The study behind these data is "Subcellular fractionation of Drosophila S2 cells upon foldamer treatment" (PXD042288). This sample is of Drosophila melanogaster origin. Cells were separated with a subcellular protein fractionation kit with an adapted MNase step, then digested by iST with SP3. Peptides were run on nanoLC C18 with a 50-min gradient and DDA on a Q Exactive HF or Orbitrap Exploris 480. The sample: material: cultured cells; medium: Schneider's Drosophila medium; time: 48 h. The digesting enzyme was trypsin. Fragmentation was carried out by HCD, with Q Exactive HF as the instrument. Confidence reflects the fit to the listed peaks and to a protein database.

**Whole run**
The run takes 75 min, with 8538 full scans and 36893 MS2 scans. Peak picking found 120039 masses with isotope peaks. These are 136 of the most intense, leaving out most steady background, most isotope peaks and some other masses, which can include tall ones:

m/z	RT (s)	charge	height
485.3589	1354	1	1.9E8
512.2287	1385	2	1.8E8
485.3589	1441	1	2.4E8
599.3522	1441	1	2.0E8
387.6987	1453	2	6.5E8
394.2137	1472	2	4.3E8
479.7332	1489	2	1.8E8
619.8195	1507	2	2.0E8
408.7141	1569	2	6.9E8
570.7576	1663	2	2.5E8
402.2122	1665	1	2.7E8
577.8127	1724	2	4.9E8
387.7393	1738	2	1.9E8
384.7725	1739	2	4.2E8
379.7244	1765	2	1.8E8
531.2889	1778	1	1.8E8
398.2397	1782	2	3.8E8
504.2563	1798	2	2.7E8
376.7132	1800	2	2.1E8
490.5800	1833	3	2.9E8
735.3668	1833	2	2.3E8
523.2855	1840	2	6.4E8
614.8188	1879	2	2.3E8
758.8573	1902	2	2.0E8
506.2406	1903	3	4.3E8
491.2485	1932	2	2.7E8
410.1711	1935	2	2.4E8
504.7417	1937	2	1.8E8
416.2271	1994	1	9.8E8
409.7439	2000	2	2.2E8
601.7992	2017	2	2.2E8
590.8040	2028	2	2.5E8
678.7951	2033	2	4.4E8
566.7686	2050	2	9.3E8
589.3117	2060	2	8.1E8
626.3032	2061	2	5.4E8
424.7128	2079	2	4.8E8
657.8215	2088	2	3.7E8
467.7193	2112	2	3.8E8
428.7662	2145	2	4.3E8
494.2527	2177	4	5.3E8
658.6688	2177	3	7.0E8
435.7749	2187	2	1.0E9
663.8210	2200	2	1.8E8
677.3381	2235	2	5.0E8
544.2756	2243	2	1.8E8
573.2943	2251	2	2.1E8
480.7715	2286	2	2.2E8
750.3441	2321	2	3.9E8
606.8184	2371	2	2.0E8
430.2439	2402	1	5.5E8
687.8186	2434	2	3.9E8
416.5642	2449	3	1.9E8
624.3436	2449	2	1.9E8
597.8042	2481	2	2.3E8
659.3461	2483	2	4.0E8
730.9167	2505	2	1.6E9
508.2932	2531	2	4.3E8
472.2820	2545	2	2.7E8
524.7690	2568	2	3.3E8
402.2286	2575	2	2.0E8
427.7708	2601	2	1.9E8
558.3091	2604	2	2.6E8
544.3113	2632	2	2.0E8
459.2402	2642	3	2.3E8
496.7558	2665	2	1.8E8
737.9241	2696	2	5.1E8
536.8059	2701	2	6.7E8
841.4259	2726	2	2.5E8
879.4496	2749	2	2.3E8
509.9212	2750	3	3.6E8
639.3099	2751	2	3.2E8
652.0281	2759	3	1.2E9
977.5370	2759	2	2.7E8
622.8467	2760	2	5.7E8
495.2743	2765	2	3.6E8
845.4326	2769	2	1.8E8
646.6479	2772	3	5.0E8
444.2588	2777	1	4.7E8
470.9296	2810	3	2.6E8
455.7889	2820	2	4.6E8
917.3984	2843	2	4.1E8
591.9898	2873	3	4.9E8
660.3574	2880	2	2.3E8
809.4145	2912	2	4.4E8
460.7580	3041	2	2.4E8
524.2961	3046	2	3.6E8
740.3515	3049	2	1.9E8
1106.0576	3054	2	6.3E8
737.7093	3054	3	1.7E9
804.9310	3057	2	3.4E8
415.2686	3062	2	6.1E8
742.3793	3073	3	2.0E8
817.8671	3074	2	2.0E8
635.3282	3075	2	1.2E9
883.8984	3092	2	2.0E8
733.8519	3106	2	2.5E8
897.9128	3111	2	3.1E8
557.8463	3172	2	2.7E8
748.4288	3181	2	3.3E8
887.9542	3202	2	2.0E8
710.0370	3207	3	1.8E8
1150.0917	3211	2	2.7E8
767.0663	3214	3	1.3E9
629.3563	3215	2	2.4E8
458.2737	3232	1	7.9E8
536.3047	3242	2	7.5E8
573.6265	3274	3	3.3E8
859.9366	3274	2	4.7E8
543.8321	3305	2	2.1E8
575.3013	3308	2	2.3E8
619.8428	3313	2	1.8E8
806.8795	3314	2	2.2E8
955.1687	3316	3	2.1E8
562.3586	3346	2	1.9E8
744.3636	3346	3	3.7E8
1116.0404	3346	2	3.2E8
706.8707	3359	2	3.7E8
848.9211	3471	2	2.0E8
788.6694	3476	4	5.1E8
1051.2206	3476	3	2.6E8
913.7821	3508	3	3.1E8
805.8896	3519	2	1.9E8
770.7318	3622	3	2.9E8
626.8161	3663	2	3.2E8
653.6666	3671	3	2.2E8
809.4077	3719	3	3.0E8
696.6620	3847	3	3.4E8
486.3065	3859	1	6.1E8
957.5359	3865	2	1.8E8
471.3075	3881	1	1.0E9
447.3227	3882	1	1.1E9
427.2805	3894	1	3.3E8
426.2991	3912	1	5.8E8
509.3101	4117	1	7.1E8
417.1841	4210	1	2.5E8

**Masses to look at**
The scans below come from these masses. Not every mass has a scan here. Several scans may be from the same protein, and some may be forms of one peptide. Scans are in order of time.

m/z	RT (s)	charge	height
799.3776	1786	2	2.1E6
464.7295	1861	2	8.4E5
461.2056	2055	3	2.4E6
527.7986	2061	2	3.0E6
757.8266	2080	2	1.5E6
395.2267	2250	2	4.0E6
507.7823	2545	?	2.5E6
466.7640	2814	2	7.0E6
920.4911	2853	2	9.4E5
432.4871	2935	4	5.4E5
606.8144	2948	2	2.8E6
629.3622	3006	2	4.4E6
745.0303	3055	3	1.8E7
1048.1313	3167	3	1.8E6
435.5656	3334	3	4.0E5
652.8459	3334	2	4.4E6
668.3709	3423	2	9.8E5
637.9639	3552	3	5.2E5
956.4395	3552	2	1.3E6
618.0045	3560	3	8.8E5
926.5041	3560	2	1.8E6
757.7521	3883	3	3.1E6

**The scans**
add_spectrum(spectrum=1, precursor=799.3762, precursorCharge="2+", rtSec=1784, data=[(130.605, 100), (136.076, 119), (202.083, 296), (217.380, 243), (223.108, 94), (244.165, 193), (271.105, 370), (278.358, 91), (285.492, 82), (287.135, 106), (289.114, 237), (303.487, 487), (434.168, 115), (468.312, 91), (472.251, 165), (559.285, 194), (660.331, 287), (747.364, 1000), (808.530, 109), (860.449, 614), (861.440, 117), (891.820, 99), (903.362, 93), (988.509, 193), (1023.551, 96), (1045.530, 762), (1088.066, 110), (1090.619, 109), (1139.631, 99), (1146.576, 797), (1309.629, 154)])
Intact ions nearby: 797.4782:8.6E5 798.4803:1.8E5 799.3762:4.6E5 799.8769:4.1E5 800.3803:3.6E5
Peptide call: SNSYTGQISTSGGNPK
Conf.: 0.99
Not ruled out: n/a
Ions assigned:
136.08  immonium Y
202.08  b2
244.17  y2
271.11  b3-H2O
287.14  int(TGQ)
289.11  b3
434.17  b4-H2O
472.25  y5
559.29  y6
660.33  y7
747.36  y8
860.45  y9
988.51  y10
1045.53  y11
1146.58  y12
1309.63  y13

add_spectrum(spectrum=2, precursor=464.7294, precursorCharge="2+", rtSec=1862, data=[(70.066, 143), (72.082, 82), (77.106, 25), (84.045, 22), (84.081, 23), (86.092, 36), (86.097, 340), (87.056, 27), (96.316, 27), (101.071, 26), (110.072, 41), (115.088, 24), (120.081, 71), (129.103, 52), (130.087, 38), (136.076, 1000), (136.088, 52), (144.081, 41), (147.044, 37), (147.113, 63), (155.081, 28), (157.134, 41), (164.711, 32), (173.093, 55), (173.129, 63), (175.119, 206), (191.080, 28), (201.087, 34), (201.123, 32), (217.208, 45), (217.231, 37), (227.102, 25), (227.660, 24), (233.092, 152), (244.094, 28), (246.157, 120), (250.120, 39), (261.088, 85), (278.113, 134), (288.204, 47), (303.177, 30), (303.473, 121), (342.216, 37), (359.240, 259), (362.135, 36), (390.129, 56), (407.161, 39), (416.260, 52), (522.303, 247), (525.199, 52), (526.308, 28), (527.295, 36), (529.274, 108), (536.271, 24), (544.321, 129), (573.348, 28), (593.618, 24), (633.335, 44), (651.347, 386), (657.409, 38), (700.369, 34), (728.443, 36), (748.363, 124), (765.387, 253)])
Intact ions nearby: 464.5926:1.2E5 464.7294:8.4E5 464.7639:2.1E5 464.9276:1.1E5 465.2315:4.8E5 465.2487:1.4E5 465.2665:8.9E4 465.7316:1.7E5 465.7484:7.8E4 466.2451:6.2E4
Peptide call: YNEYLAR
Conf.: 0.99
Not ruled out: n/a
Ions assigned:
84.05  immonium E-H2O
86.10  immonium L/I
87.06  immonium N
136.08  immonium Y
175.12  y1
244.09  int(NE)
246.16  y2
250.12  a2
261.09  b2-NH3
278.11  b2
342.22  y3-NH3
359.24  y3
390.13  b3-NH3
407.16  b3
522.30  y4
633.34  y5-H2O
651.35  y5
748.36  y6-NH3
765.39  y6

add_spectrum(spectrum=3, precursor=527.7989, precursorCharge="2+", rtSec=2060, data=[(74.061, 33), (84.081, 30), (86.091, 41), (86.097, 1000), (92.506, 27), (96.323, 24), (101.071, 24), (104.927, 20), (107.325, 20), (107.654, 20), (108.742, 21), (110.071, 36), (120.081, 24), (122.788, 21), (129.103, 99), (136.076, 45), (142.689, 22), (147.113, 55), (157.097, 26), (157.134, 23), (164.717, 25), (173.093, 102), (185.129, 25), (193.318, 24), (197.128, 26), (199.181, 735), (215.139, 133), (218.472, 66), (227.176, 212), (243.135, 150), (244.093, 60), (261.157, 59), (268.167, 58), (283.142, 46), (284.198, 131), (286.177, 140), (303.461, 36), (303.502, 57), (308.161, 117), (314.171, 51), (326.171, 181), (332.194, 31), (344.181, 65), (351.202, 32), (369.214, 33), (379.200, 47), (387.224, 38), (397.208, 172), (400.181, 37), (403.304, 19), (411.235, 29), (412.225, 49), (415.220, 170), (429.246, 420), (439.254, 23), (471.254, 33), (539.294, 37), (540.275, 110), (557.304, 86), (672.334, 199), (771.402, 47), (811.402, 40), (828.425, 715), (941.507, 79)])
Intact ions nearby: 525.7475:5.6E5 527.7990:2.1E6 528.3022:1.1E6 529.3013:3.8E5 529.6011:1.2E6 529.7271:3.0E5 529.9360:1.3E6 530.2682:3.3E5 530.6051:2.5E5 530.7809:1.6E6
Peptide call: LLGVDQPANK
Conf.: 0.99
Not ruled out: n/a
Ions assigned:
84.08  immonium K-NH3
86.10  immonium L/I
101.07  immonium Q
129.10  y1-H2O
147.11  y1
157.10  int(GV)
199.18  a2
227.18  b2
244.09  int(DQ)
261.16  y2
283.14  int(PAN)
284.20  b3
332.19  y3
400.18  int(GVDQ)
411.24  y4-H2O
412.23  y4-NH3
429.25  y4
471.25  y9(2+)
540.28  y5-NH3
557.30  y5
672.33  y6
771.40  y7
811.40  y8-NH3
828.43  y8
941.51  y9

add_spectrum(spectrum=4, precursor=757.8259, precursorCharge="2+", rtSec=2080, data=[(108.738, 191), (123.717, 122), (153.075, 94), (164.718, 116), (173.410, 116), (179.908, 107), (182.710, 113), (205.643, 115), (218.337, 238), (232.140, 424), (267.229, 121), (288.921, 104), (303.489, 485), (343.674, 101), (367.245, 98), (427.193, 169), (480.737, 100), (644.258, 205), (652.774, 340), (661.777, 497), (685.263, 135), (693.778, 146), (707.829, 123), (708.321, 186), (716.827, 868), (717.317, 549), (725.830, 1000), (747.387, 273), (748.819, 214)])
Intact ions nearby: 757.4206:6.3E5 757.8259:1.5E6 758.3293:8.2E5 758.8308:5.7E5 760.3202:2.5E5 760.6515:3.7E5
Peptide call: no reliable match

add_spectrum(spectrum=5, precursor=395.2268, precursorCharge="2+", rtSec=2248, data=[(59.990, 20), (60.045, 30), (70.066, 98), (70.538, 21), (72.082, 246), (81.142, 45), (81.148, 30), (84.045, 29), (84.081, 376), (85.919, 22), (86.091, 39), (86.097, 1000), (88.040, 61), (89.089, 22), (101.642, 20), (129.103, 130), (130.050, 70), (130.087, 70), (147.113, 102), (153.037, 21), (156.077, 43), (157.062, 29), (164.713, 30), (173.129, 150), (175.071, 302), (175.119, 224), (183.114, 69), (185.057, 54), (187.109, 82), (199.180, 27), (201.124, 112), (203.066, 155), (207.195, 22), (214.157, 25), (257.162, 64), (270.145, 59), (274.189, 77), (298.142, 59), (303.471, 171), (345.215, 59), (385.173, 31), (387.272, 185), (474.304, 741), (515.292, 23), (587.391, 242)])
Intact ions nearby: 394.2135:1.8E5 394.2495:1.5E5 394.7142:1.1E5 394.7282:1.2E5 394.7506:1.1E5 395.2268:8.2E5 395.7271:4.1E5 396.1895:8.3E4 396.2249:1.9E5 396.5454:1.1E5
Peptide call: DSLSLVR
Conf.: 0.99
Not ruled out: n/a
Ions assigned:
60.05  immonium S
72.08  immonium V
86.10  immonium L/I
88.04  a1
173.13  int(SL-CO)
175.07  a2
175.12  y1
183.11  int(SL-H2O)
185.06  b2-H2O
201.12  int(SL)
203.07  b2
257.16  y2-NH3
274.19  y2
298.14  b3-H2O
385.17  b4-H2O
387.27  y3
474.30  y4
587.39  y5

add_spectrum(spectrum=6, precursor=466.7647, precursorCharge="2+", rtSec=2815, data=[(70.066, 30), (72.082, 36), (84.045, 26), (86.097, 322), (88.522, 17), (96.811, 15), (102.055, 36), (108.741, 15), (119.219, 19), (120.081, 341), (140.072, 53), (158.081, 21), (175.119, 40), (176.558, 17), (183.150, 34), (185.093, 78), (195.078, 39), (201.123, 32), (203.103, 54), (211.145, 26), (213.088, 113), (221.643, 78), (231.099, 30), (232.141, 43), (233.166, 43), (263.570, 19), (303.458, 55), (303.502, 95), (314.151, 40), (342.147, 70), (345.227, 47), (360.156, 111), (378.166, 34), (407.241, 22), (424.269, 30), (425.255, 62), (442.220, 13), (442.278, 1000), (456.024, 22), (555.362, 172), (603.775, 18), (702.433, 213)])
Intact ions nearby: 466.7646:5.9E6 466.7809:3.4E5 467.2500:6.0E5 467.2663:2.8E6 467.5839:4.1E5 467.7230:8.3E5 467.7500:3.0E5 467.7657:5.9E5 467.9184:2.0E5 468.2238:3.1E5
Peptide call: ETFLPIGR
Conf.: 0.99
Not ruled out: n/a
Ions assigned:
70.07  immonium P
84.05  immonium E-H2O
86.10  immonium L/I
102.06  a1
120.08  immonium F
175.12  y1
183.15  int(LP-CO)
203.10  a2
211.15  int(LP)
213.09  b2-H2O
221.64  y4(2+)
231.10  b2
232.14  y2
345.23  y3
360.16  b3-H2O
378.17  b3
424.27  y4-H2O
425.26  y4-NH3
442.28  y4
555.36  y5
702.43  y6

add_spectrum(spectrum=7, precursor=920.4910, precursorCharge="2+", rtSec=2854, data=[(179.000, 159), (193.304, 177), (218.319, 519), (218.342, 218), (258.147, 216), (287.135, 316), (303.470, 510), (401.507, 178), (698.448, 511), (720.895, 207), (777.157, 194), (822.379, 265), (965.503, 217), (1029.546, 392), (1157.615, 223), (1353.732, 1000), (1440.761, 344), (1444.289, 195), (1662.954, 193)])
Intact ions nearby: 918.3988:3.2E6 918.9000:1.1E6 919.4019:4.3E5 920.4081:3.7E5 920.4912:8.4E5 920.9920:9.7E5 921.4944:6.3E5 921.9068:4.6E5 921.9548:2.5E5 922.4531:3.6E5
Peptide call: TQGLSPVQSEDPVIIEK
Conf.: 0.90
Not ruled out: n/a
Ions assigned:
258.15  y2-H2O
287.14  b3
698.45  y6
720.90  y13(2+)
1029.55  y9
1157.62  y10
1353.73  y12
1440.76  y13

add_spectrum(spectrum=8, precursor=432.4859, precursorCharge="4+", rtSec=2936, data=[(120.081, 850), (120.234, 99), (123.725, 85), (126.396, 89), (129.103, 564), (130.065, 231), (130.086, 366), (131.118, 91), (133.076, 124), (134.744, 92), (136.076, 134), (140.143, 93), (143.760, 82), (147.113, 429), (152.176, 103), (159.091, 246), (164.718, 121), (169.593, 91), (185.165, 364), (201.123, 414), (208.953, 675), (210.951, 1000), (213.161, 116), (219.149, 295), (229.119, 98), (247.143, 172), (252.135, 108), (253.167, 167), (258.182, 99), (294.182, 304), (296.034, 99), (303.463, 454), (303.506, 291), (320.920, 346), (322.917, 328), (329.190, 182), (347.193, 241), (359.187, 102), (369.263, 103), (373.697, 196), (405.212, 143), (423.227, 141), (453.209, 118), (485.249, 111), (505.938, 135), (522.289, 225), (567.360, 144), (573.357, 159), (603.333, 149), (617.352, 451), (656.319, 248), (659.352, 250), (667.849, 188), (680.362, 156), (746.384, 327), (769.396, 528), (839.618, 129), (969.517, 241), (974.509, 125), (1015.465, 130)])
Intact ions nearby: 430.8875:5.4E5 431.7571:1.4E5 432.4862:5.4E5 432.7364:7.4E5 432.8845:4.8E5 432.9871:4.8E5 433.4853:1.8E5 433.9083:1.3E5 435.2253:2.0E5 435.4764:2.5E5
Peptide call: VIRPTWDLSHVEFK
Conf.: 0.99
Not ruled out: n/a
Ions assigned:
120.08  immonium F
129.10  y1-H2O
130.09  y1-NH3
147.11  y1
159.09  immonium W
185.17  a2
213.16  b2
294.18  y2
369.26  b3
373.70  y6(2+)
405.21  y3-H2O
423.23  y3
453.21  int(DLSH)
522.29  y4
567.36  b5
603.33  b10(2+)
659.35  y5
746.38  y6
974.51  y8

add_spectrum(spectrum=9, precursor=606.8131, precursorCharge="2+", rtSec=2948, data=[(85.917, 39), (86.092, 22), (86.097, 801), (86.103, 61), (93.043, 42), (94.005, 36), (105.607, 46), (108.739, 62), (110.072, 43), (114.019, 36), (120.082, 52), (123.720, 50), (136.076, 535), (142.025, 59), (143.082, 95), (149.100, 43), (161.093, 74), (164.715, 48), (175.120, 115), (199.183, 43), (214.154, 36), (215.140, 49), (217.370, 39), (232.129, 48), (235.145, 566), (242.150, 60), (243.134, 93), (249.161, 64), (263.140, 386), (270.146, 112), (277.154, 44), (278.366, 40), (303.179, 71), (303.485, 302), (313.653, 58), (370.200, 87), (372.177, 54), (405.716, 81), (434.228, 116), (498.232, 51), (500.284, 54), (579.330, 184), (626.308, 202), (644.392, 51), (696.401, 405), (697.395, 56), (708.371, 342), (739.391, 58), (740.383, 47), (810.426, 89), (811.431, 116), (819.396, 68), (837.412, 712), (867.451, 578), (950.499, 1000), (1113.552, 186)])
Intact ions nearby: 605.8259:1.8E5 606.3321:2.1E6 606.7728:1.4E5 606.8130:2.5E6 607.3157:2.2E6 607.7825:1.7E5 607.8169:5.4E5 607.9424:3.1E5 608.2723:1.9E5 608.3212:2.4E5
Peptide call: VYLEEYLQR
Conf.: 0.90
Not ruled out: n/a
Ions assigned:
86.10  immonium L/I
136.08  immonium Y
175.12  y1
214.15  int(LQ-CO)
215.14  int(LE-CO)
235.15  a2
242.15  int(LQ)
243.13  int(LE)
249.16  int(YL-CO)
263.14  b2
277.15  int(YL)
303.18  y2
372.18  int(LEE)
579.33  y4
708.37  y5
819.40  y6-H2O
837.41  y6
950.50  y7
1113.55  y8
Apparently also in the isolation window: HFAAQAIAGIAAA [z=2] - y2 161.09, y3 232.13, b6 626.31, b7 739.39, b8 810.43, b9 867.45

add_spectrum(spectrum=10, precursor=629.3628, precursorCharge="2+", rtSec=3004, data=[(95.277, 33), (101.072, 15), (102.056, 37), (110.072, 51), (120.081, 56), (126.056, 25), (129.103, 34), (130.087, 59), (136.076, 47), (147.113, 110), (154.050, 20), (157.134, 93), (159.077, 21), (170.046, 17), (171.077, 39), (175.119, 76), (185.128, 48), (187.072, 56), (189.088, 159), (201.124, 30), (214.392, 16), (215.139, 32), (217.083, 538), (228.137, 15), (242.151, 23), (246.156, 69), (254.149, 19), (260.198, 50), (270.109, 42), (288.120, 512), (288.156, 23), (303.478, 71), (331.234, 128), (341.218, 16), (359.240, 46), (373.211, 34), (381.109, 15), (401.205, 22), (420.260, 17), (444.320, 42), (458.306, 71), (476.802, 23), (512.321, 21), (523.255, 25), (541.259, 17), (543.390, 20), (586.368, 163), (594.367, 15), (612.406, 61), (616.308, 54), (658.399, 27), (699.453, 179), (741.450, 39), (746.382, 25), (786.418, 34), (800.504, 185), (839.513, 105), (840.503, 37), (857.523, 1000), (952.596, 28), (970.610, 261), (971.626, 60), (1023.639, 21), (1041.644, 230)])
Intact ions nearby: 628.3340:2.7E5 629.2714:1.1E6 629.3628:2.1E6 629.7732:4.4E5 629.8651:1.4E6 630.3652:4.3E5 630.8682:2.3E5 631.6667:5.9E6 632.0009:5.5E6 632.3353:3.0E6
Peptide call: SEALGTLQVLAR
Conf.: 0.99
Not ruled out: n/a
Ions assigned:
101.07  immonium Q
102.06  immonium E
157.13  int(AL-CO)
159.08  int(GT)
175.12  y1
185.13  int(AL)
189.09  a2
215.14  int(TL)
217.08  b2
242.15  int(LQ)
246.16  y2
270.11  b3-H2O
288.12  b3
341.22  int(LQV)
359.24  y3
373.21  a4
401.21  b4
420.26  y8-H2O(2+)
458.31  y4
476.80  y9-H2O(2+)
512.32  y10-H2O(2+)
541.26  b6-H2O
586.37  y5
699.45  y6
800.50  y7
839.51  y8-H2O
840.50  y8-NH3
857.52  y8
952.60  y9-H2O
970.61  y9
1023.64  y10-H2O
1041.64  y10

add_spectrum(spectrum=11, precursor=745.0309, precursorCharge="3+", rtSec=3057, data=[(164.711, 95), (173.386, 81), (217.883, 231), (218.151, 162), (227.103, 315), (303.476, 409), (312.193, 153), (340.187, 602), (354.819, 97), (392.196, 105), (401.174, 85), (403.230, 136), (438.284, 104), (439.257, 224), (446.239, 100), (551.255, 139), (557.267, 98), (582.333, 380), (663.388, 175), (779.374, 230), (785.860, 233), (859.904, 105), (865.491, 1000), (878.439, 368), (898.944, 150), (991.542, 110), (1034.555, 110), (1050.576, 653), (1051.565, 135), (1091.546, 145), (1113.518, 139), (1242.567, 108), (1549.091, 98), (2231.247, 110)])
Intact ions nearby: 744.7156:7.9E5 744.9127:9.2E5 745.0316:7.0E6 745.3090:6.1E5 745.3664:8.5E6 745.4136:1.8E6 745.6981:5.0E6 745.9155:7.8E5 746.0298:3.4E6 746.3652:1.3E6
Peptide call: not identified

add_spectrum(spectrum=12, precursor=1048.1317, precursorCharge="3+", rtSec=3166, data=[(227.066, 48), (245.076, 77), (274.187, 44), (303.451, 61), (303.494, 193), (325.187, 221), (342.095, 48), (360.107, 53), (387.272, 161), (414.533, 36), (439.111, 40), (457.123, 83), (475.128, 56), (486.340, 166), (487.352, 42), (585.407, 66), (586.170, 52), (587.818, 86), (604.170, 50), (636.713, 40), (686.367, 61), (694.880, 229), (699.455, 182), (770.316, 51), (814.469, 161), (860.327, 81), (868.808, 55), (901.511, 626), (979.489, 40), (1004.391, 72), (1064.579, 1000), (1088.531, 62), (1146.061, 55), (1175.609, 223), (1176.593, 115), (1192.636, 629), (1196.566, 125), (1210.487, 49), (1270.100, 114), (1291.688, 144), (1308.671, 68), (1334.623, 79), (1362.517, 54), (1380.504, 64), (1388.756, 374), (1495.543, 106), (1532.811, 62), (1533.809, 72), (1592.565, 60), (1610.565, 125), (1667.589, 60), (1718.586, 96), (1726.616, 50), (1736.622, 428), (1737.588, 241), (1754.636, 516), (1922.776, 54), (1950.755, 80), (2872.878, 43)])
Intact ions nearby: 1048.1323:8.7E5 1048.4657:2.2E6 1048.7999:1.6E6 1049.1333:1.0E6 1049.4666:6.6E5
Peptide call: EDDDEFTDDRAADDGSPVQYSDNVVLVR
Conf.: 0.99
Not ruled out: n/a
Ions assigned:
227.07  b2-H2O
245.08  b2
274.19  y2
325.19  int(PVQ)
342.10  b3-H2O
360.11  b3
387.27  y3
457.12  b4-H2O
475.13  b4
486.34  y4
585.41  y5
586.17  b5-H2O
587.82  y10-H2O(2+)
604.17  b5
686.37  y12-NH3(2+)
694.88  y12(2+)
699.46  y6
814.47  y7
868.81  b16-H2O(2+)
901.51  y8
1064.58  y9
1088.53  y20(2+)
1146.06  y21(2+)
1175.61  y10-NH3
1192.64  y10
1196.57  y22(2+)
1270.10  y23(2+)
1291.69  y11
1334.62  y24(2+)
1362.52  b12-H2O
1380.50  b12
1388.76  y12
1495.54  b13
1532.81  y14
1533.81  y14 M+1
1592.57  b14-H2O
1610.57  b14
1667.59  b15
1736.62  b16-H2O
1737.59  b16-NH3
1754.64  b16
1950.76  b18

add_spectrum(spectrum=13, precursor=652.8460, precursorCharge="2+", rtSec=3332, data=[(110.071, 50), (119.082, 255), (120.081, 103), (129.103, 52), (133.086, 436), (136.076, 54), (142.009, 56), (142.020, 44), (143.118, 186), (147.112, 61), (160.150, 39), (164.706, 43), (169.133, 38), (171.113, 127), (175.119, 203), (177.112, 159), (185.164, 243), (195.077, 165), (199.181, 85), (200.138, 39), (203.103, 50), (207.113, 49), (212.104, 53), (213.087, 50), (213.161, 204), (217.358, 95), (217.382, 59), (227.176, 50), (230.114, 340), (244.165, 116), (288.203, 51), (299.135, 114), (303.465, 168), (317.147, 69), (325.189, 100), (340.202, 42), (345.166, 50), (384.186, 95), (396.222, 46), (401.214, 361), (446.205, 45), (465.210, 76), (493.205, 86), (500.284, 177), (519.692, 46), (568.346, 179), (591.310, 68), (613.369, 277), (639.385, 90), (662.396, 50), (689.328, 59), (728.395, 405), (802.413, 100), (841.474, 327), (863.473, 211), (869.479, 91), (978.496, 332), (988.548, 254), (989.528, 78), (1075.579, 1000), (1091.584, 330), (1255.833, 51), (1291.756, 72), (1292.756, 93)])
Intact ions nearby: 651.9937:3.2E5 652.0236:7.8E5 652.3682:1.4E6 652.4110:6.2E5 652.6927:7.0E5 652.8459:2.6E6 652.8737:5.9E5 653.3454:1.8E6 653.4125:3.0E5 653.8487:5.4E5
Peptide call: TQSFLDLVPER
Conf.: 0.99
Not ruled out: n/a
Ions assigned:
120.08  immonium F
175.12  y1
212.10  b2-H2O
213.09  b2-NH3
230.11  b2
299.14  b3-H2O
317.15  b3
384.19  y3-NH3
401.21  y3
446.21  b4-H2O
500.28  y4
613.37  y5
728.40  y6
841.47  y7
988.55  y8
1075.58  y9
Apparently also in the isolation window: VLLDNSNFILR [z=2] - b2 213.16, y2 288.20, y5 662.40, y7 863.47, y8 978.50, y9 1091.58

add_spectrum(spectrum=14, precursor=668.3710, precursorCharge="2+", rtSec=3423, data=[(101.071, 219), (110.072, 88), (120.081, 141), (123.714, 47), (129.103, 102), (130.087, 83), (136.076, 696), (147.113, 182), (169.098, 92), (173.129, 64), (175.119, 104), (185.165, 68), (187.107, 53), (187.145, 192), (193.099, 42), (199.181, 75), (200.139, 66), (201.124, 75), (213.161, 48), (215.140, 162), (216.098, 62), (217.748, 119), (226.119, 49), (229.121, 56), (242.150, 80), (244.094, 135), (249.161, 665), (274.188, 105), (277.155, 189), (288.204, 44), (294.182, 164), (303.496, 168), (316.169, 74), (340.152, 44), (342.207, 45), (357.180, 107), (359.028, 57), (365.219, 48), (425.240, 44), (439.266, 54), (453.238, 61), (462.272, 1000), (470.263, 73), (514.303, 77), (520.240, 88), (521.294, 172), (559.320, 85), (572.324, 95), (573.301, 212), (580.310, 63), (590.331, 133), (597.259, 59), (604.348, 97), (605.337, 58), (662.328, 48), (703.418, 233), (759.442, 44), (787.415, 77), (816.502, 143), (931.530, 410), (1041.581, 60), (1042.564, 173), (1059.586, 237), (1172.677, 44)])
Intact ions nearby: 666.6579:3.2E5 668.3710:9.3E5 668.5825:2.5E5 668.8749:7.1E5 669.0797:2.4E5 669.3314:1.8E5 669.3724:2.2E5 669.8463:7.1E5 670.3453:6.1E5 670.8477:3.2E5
Peptide call: YLQDLLQPAFK
Conf.: 0.99
Not ruled out: n/a
Ions assigned:
101.07  immonium Q
120.08  immonium F
129.10  y1-H2O
130.09  y1-NH3
136.08  immonium Y
147.11  y1
169.10  int(PA)
201.12  int(DL-CO)
216.10  int(QD-CO)
226.12  int(QP)
229.12  int(DL)
242.15  int(LQ)
244.09  int(QD)
249.16  a2
277.16  b2
294.18  y2
316.17  int(PAF)
357.18  int(LQD)
365.22  y3
462.27  y4
470.26  int(LQDL)
520.24  b4
521.29  y9-H2O(2+)
573.30  y5-NH3
590.33  y5
703.42  y6
816.50  y7
931.53  y8
1041.58  y9-H2O
1042.56  b9
1059.59  y9
1172.68  y10

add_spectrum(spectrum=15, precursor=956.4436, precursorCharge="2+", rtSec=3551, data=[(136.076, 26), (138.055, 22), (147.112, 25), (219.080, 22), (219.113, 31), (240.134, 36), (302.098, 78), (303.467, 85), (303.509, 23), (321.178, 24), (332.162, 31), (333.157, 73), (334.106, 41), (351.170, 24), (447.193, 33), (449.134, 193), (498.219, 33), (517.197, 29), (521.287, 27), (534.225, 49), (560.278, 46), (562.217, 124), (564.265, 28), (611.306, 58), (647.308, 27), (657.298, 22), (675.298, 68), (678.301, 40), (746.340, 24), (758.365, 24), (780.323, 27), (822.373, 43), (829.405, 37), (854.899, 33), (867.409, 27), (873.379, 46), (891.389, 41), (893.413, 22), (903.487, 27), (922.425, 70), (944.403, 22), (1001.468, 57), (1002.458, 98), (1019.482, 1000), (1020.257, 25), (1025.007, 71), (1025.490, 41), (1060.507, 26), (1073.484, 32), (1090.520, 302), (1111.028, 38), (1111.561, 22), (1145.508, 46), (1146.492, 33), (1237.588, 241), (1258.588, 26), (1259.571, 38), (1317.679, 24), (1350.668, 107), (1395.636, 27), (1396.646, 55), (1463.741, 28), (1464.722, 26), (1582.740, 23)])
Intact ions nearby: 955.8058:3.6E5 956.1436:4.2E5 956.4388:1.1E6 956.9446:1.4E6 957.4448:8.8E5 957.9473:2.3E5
Peptide call: DDAM[Oxidation]LLFAPPFNSSNEK
Conf.: 0.99
Not ruled out: n/a
Ions assigned:
147.11  y1
219.08  int(AM[Oxidation])
219.11  int(FA)
302.10  b3
332.16  int(AM[Oxidation]L)
334.11  int(DAM[Oxidation])
447.19  int(DAM[Oxidation]L)
449.13  b4
498.22  b5-CH4SO
534.23  a5
562.22  b5
564.27  y5
611.31  b6-CH4SO
647.31  a6
657.30  b6-H2O
675.30  b6
678.30  y6
822.37  b7
829.41  b8-CH4SO
893.41  b8
922.43  y8
1001.47  y9-H2O
1002.46  y9-NH3
1019.48  y9
1073.48  y10-NH3
1090.52  y10
1237.59  y11
1350.67  y12
1463.74  y13

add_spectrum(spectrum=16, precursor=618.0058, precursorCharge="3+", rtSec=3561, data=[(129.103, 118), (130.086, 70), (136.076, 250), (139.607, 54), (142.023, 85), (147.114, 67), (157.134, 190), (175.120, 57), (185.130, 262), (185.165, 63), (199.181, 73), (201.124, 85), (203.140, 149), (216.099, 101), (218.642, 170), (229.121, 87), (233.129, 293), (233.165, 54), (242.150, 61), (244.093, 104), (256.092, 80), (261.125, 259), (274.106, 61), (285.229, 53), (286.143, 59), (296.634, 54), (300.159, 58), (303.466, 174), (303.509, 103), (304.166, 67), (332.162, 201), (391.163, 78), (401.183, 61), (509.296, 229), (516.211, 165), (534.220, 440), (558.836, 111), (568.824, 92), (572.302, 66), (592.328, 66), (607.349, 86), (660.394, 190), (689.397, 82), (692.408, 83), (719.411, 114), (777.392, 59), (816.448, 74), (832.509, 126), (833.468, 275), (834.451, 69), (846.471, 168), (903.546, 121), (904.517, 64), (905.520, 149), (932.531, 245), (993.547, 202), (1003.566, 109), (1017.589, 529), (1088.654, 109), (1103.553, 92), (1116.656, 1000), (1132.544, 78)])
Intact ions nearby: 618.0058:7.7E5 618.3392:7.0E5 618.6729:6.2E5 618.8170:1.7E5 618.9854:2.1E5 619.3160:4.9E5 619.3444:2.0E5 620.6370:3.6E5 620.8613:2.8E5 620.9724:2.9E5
Peptide call: LAVGAIGHLANVPYASDLA
Conf.: 0.90
Not ruled out: n/a
Ions assigned:
136.08  immonium Y
157.13  a2
185.13  b2
203.14  y2
242.15  int(GAI)
256.09  int(ASD-H2O)
274.11  int(ASD)
300.16  y3-H2O
332.16  int(PYA)
509.30  b11(2+)
534.22  int(PYASD)
558.84  b12(2+)
832.51  b9
834.45  y17(2+)
903.55  b10
1017.59  b11
1116.66  b12

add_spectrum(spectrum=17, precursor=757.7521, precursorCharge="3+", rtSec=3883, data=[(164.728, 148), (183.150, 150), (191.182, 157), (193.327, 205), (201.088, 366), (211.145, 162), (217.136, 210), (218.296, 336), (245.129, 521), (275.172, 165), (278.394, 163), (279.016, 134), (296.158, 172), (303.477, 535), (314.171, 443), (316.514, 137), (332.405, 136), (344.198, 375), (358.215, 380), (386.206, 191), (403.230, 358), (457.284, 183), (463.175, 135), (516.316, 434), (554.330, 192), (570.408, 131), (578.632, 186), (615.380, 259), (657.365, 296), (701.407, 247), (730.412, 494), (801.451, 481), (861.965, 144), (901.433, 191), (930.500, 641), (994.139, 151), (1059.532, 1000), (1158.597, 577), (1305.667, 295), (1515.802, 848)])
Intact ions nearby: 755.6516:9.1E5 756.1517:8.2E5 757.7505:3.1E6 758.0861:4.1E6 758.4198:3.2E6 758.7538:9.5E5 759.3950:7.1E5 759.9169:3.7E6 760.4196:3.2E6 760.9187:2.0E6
Peptide call: EAIVPFVPIFVEEADVIQGAK
Conf.: 0.90
Not ruled out: n/a
Ions assigned:
183.15  int(PI-CO)
201.09  b2
211.15  int(PI)
217.14  int(PF-CO)
245.13  int(PF)
275.17  y3
296.16  b3-H2O
314.17  b3
344.20  int(VPF)
358.22  int(PIF)
386.21  y4-NH3
403.23  y4
457.28  int(IVPF)
516.32  y5
615.38  y6
657.37  b6
701.41  int(PFVPIF)
730.41  y7
801.45  y8
930.50  y9
1059.53  y10
1158.60  y11
1305.67  y12
1515.80  y14

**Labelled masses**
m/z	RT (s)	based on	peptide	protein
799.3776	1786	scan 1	SNSYTGQISTSGGNPK	eas
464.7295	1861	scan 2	YNEYLAR	eas
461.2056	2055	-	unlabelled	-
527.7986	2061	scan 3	LLGVDQPANK	phospholipase A2 (Q29R25)
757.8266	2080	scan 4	unlabelled	-
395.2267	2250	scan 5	DSLSLVR	eas
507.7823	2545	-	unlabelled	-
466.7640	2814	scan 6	ETFLPIGR	eas
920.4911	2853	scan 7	TQGLSPVQSEDPVIIEK	eas
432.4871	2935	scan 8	VIRPTWDLSHVEFK	eas
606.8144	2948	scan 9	VYLEEYLQR	eas
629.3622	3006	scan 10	SEALGTLQVLAR	phospholipase A2 (Q29R25)
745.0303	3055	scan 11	unlabelled	-
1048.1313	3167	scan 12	EDDDEFTDDRAADDGSPVQYSDNVVLVR	eas
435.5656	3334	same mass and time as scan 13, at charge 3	TQSFLDLVPER	eas
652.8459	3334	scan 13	TQSFLDLVPER	eas
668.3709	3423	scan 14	YLQDLLQPAFK	UQCR-C2
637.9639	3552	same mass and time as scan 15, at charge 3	DDAM[Oxidation]LLFAPPFNSSNEK	phospholipase A2 (Q29R25)
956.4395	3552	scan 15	DDAM[Oxidation]LLFAPPFNSSNEK	phospholipase A2 (Q29R25)
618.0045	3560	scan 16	LAVGAIGHLANVPYASDLA	UQCR-C2
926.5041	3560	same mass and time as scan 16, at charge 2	LAVGAIGHLANVPYASDLA	UQCR-C2
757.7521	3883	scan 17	EAIVPFVPIFVEEADVIQGAK	eas

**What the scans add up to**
- Scans 1, 2, 5, 6, 7, 8, 9, 12, 13 and 17: 10 peptides of Ethanolamine kinase (eas, P54352). These scans cover residues 7-22, 26-32, 91-111, 116-129, 186-230, 323-333, 345-352, 439-447 and 498-504 of its 518 residues.
- Scans 3, 10 and 15: 3 peptides of phospholipase A2 (CG6718, Q29R25). These scans cover residues 18-27 and 33-61 of its 887 residues.
- Scans 14 and 16: 2 peptides of AT02348p (UQCR-C2, Q9VV75). These scans cover residues 130-140 and 422-440 of its 440 residues.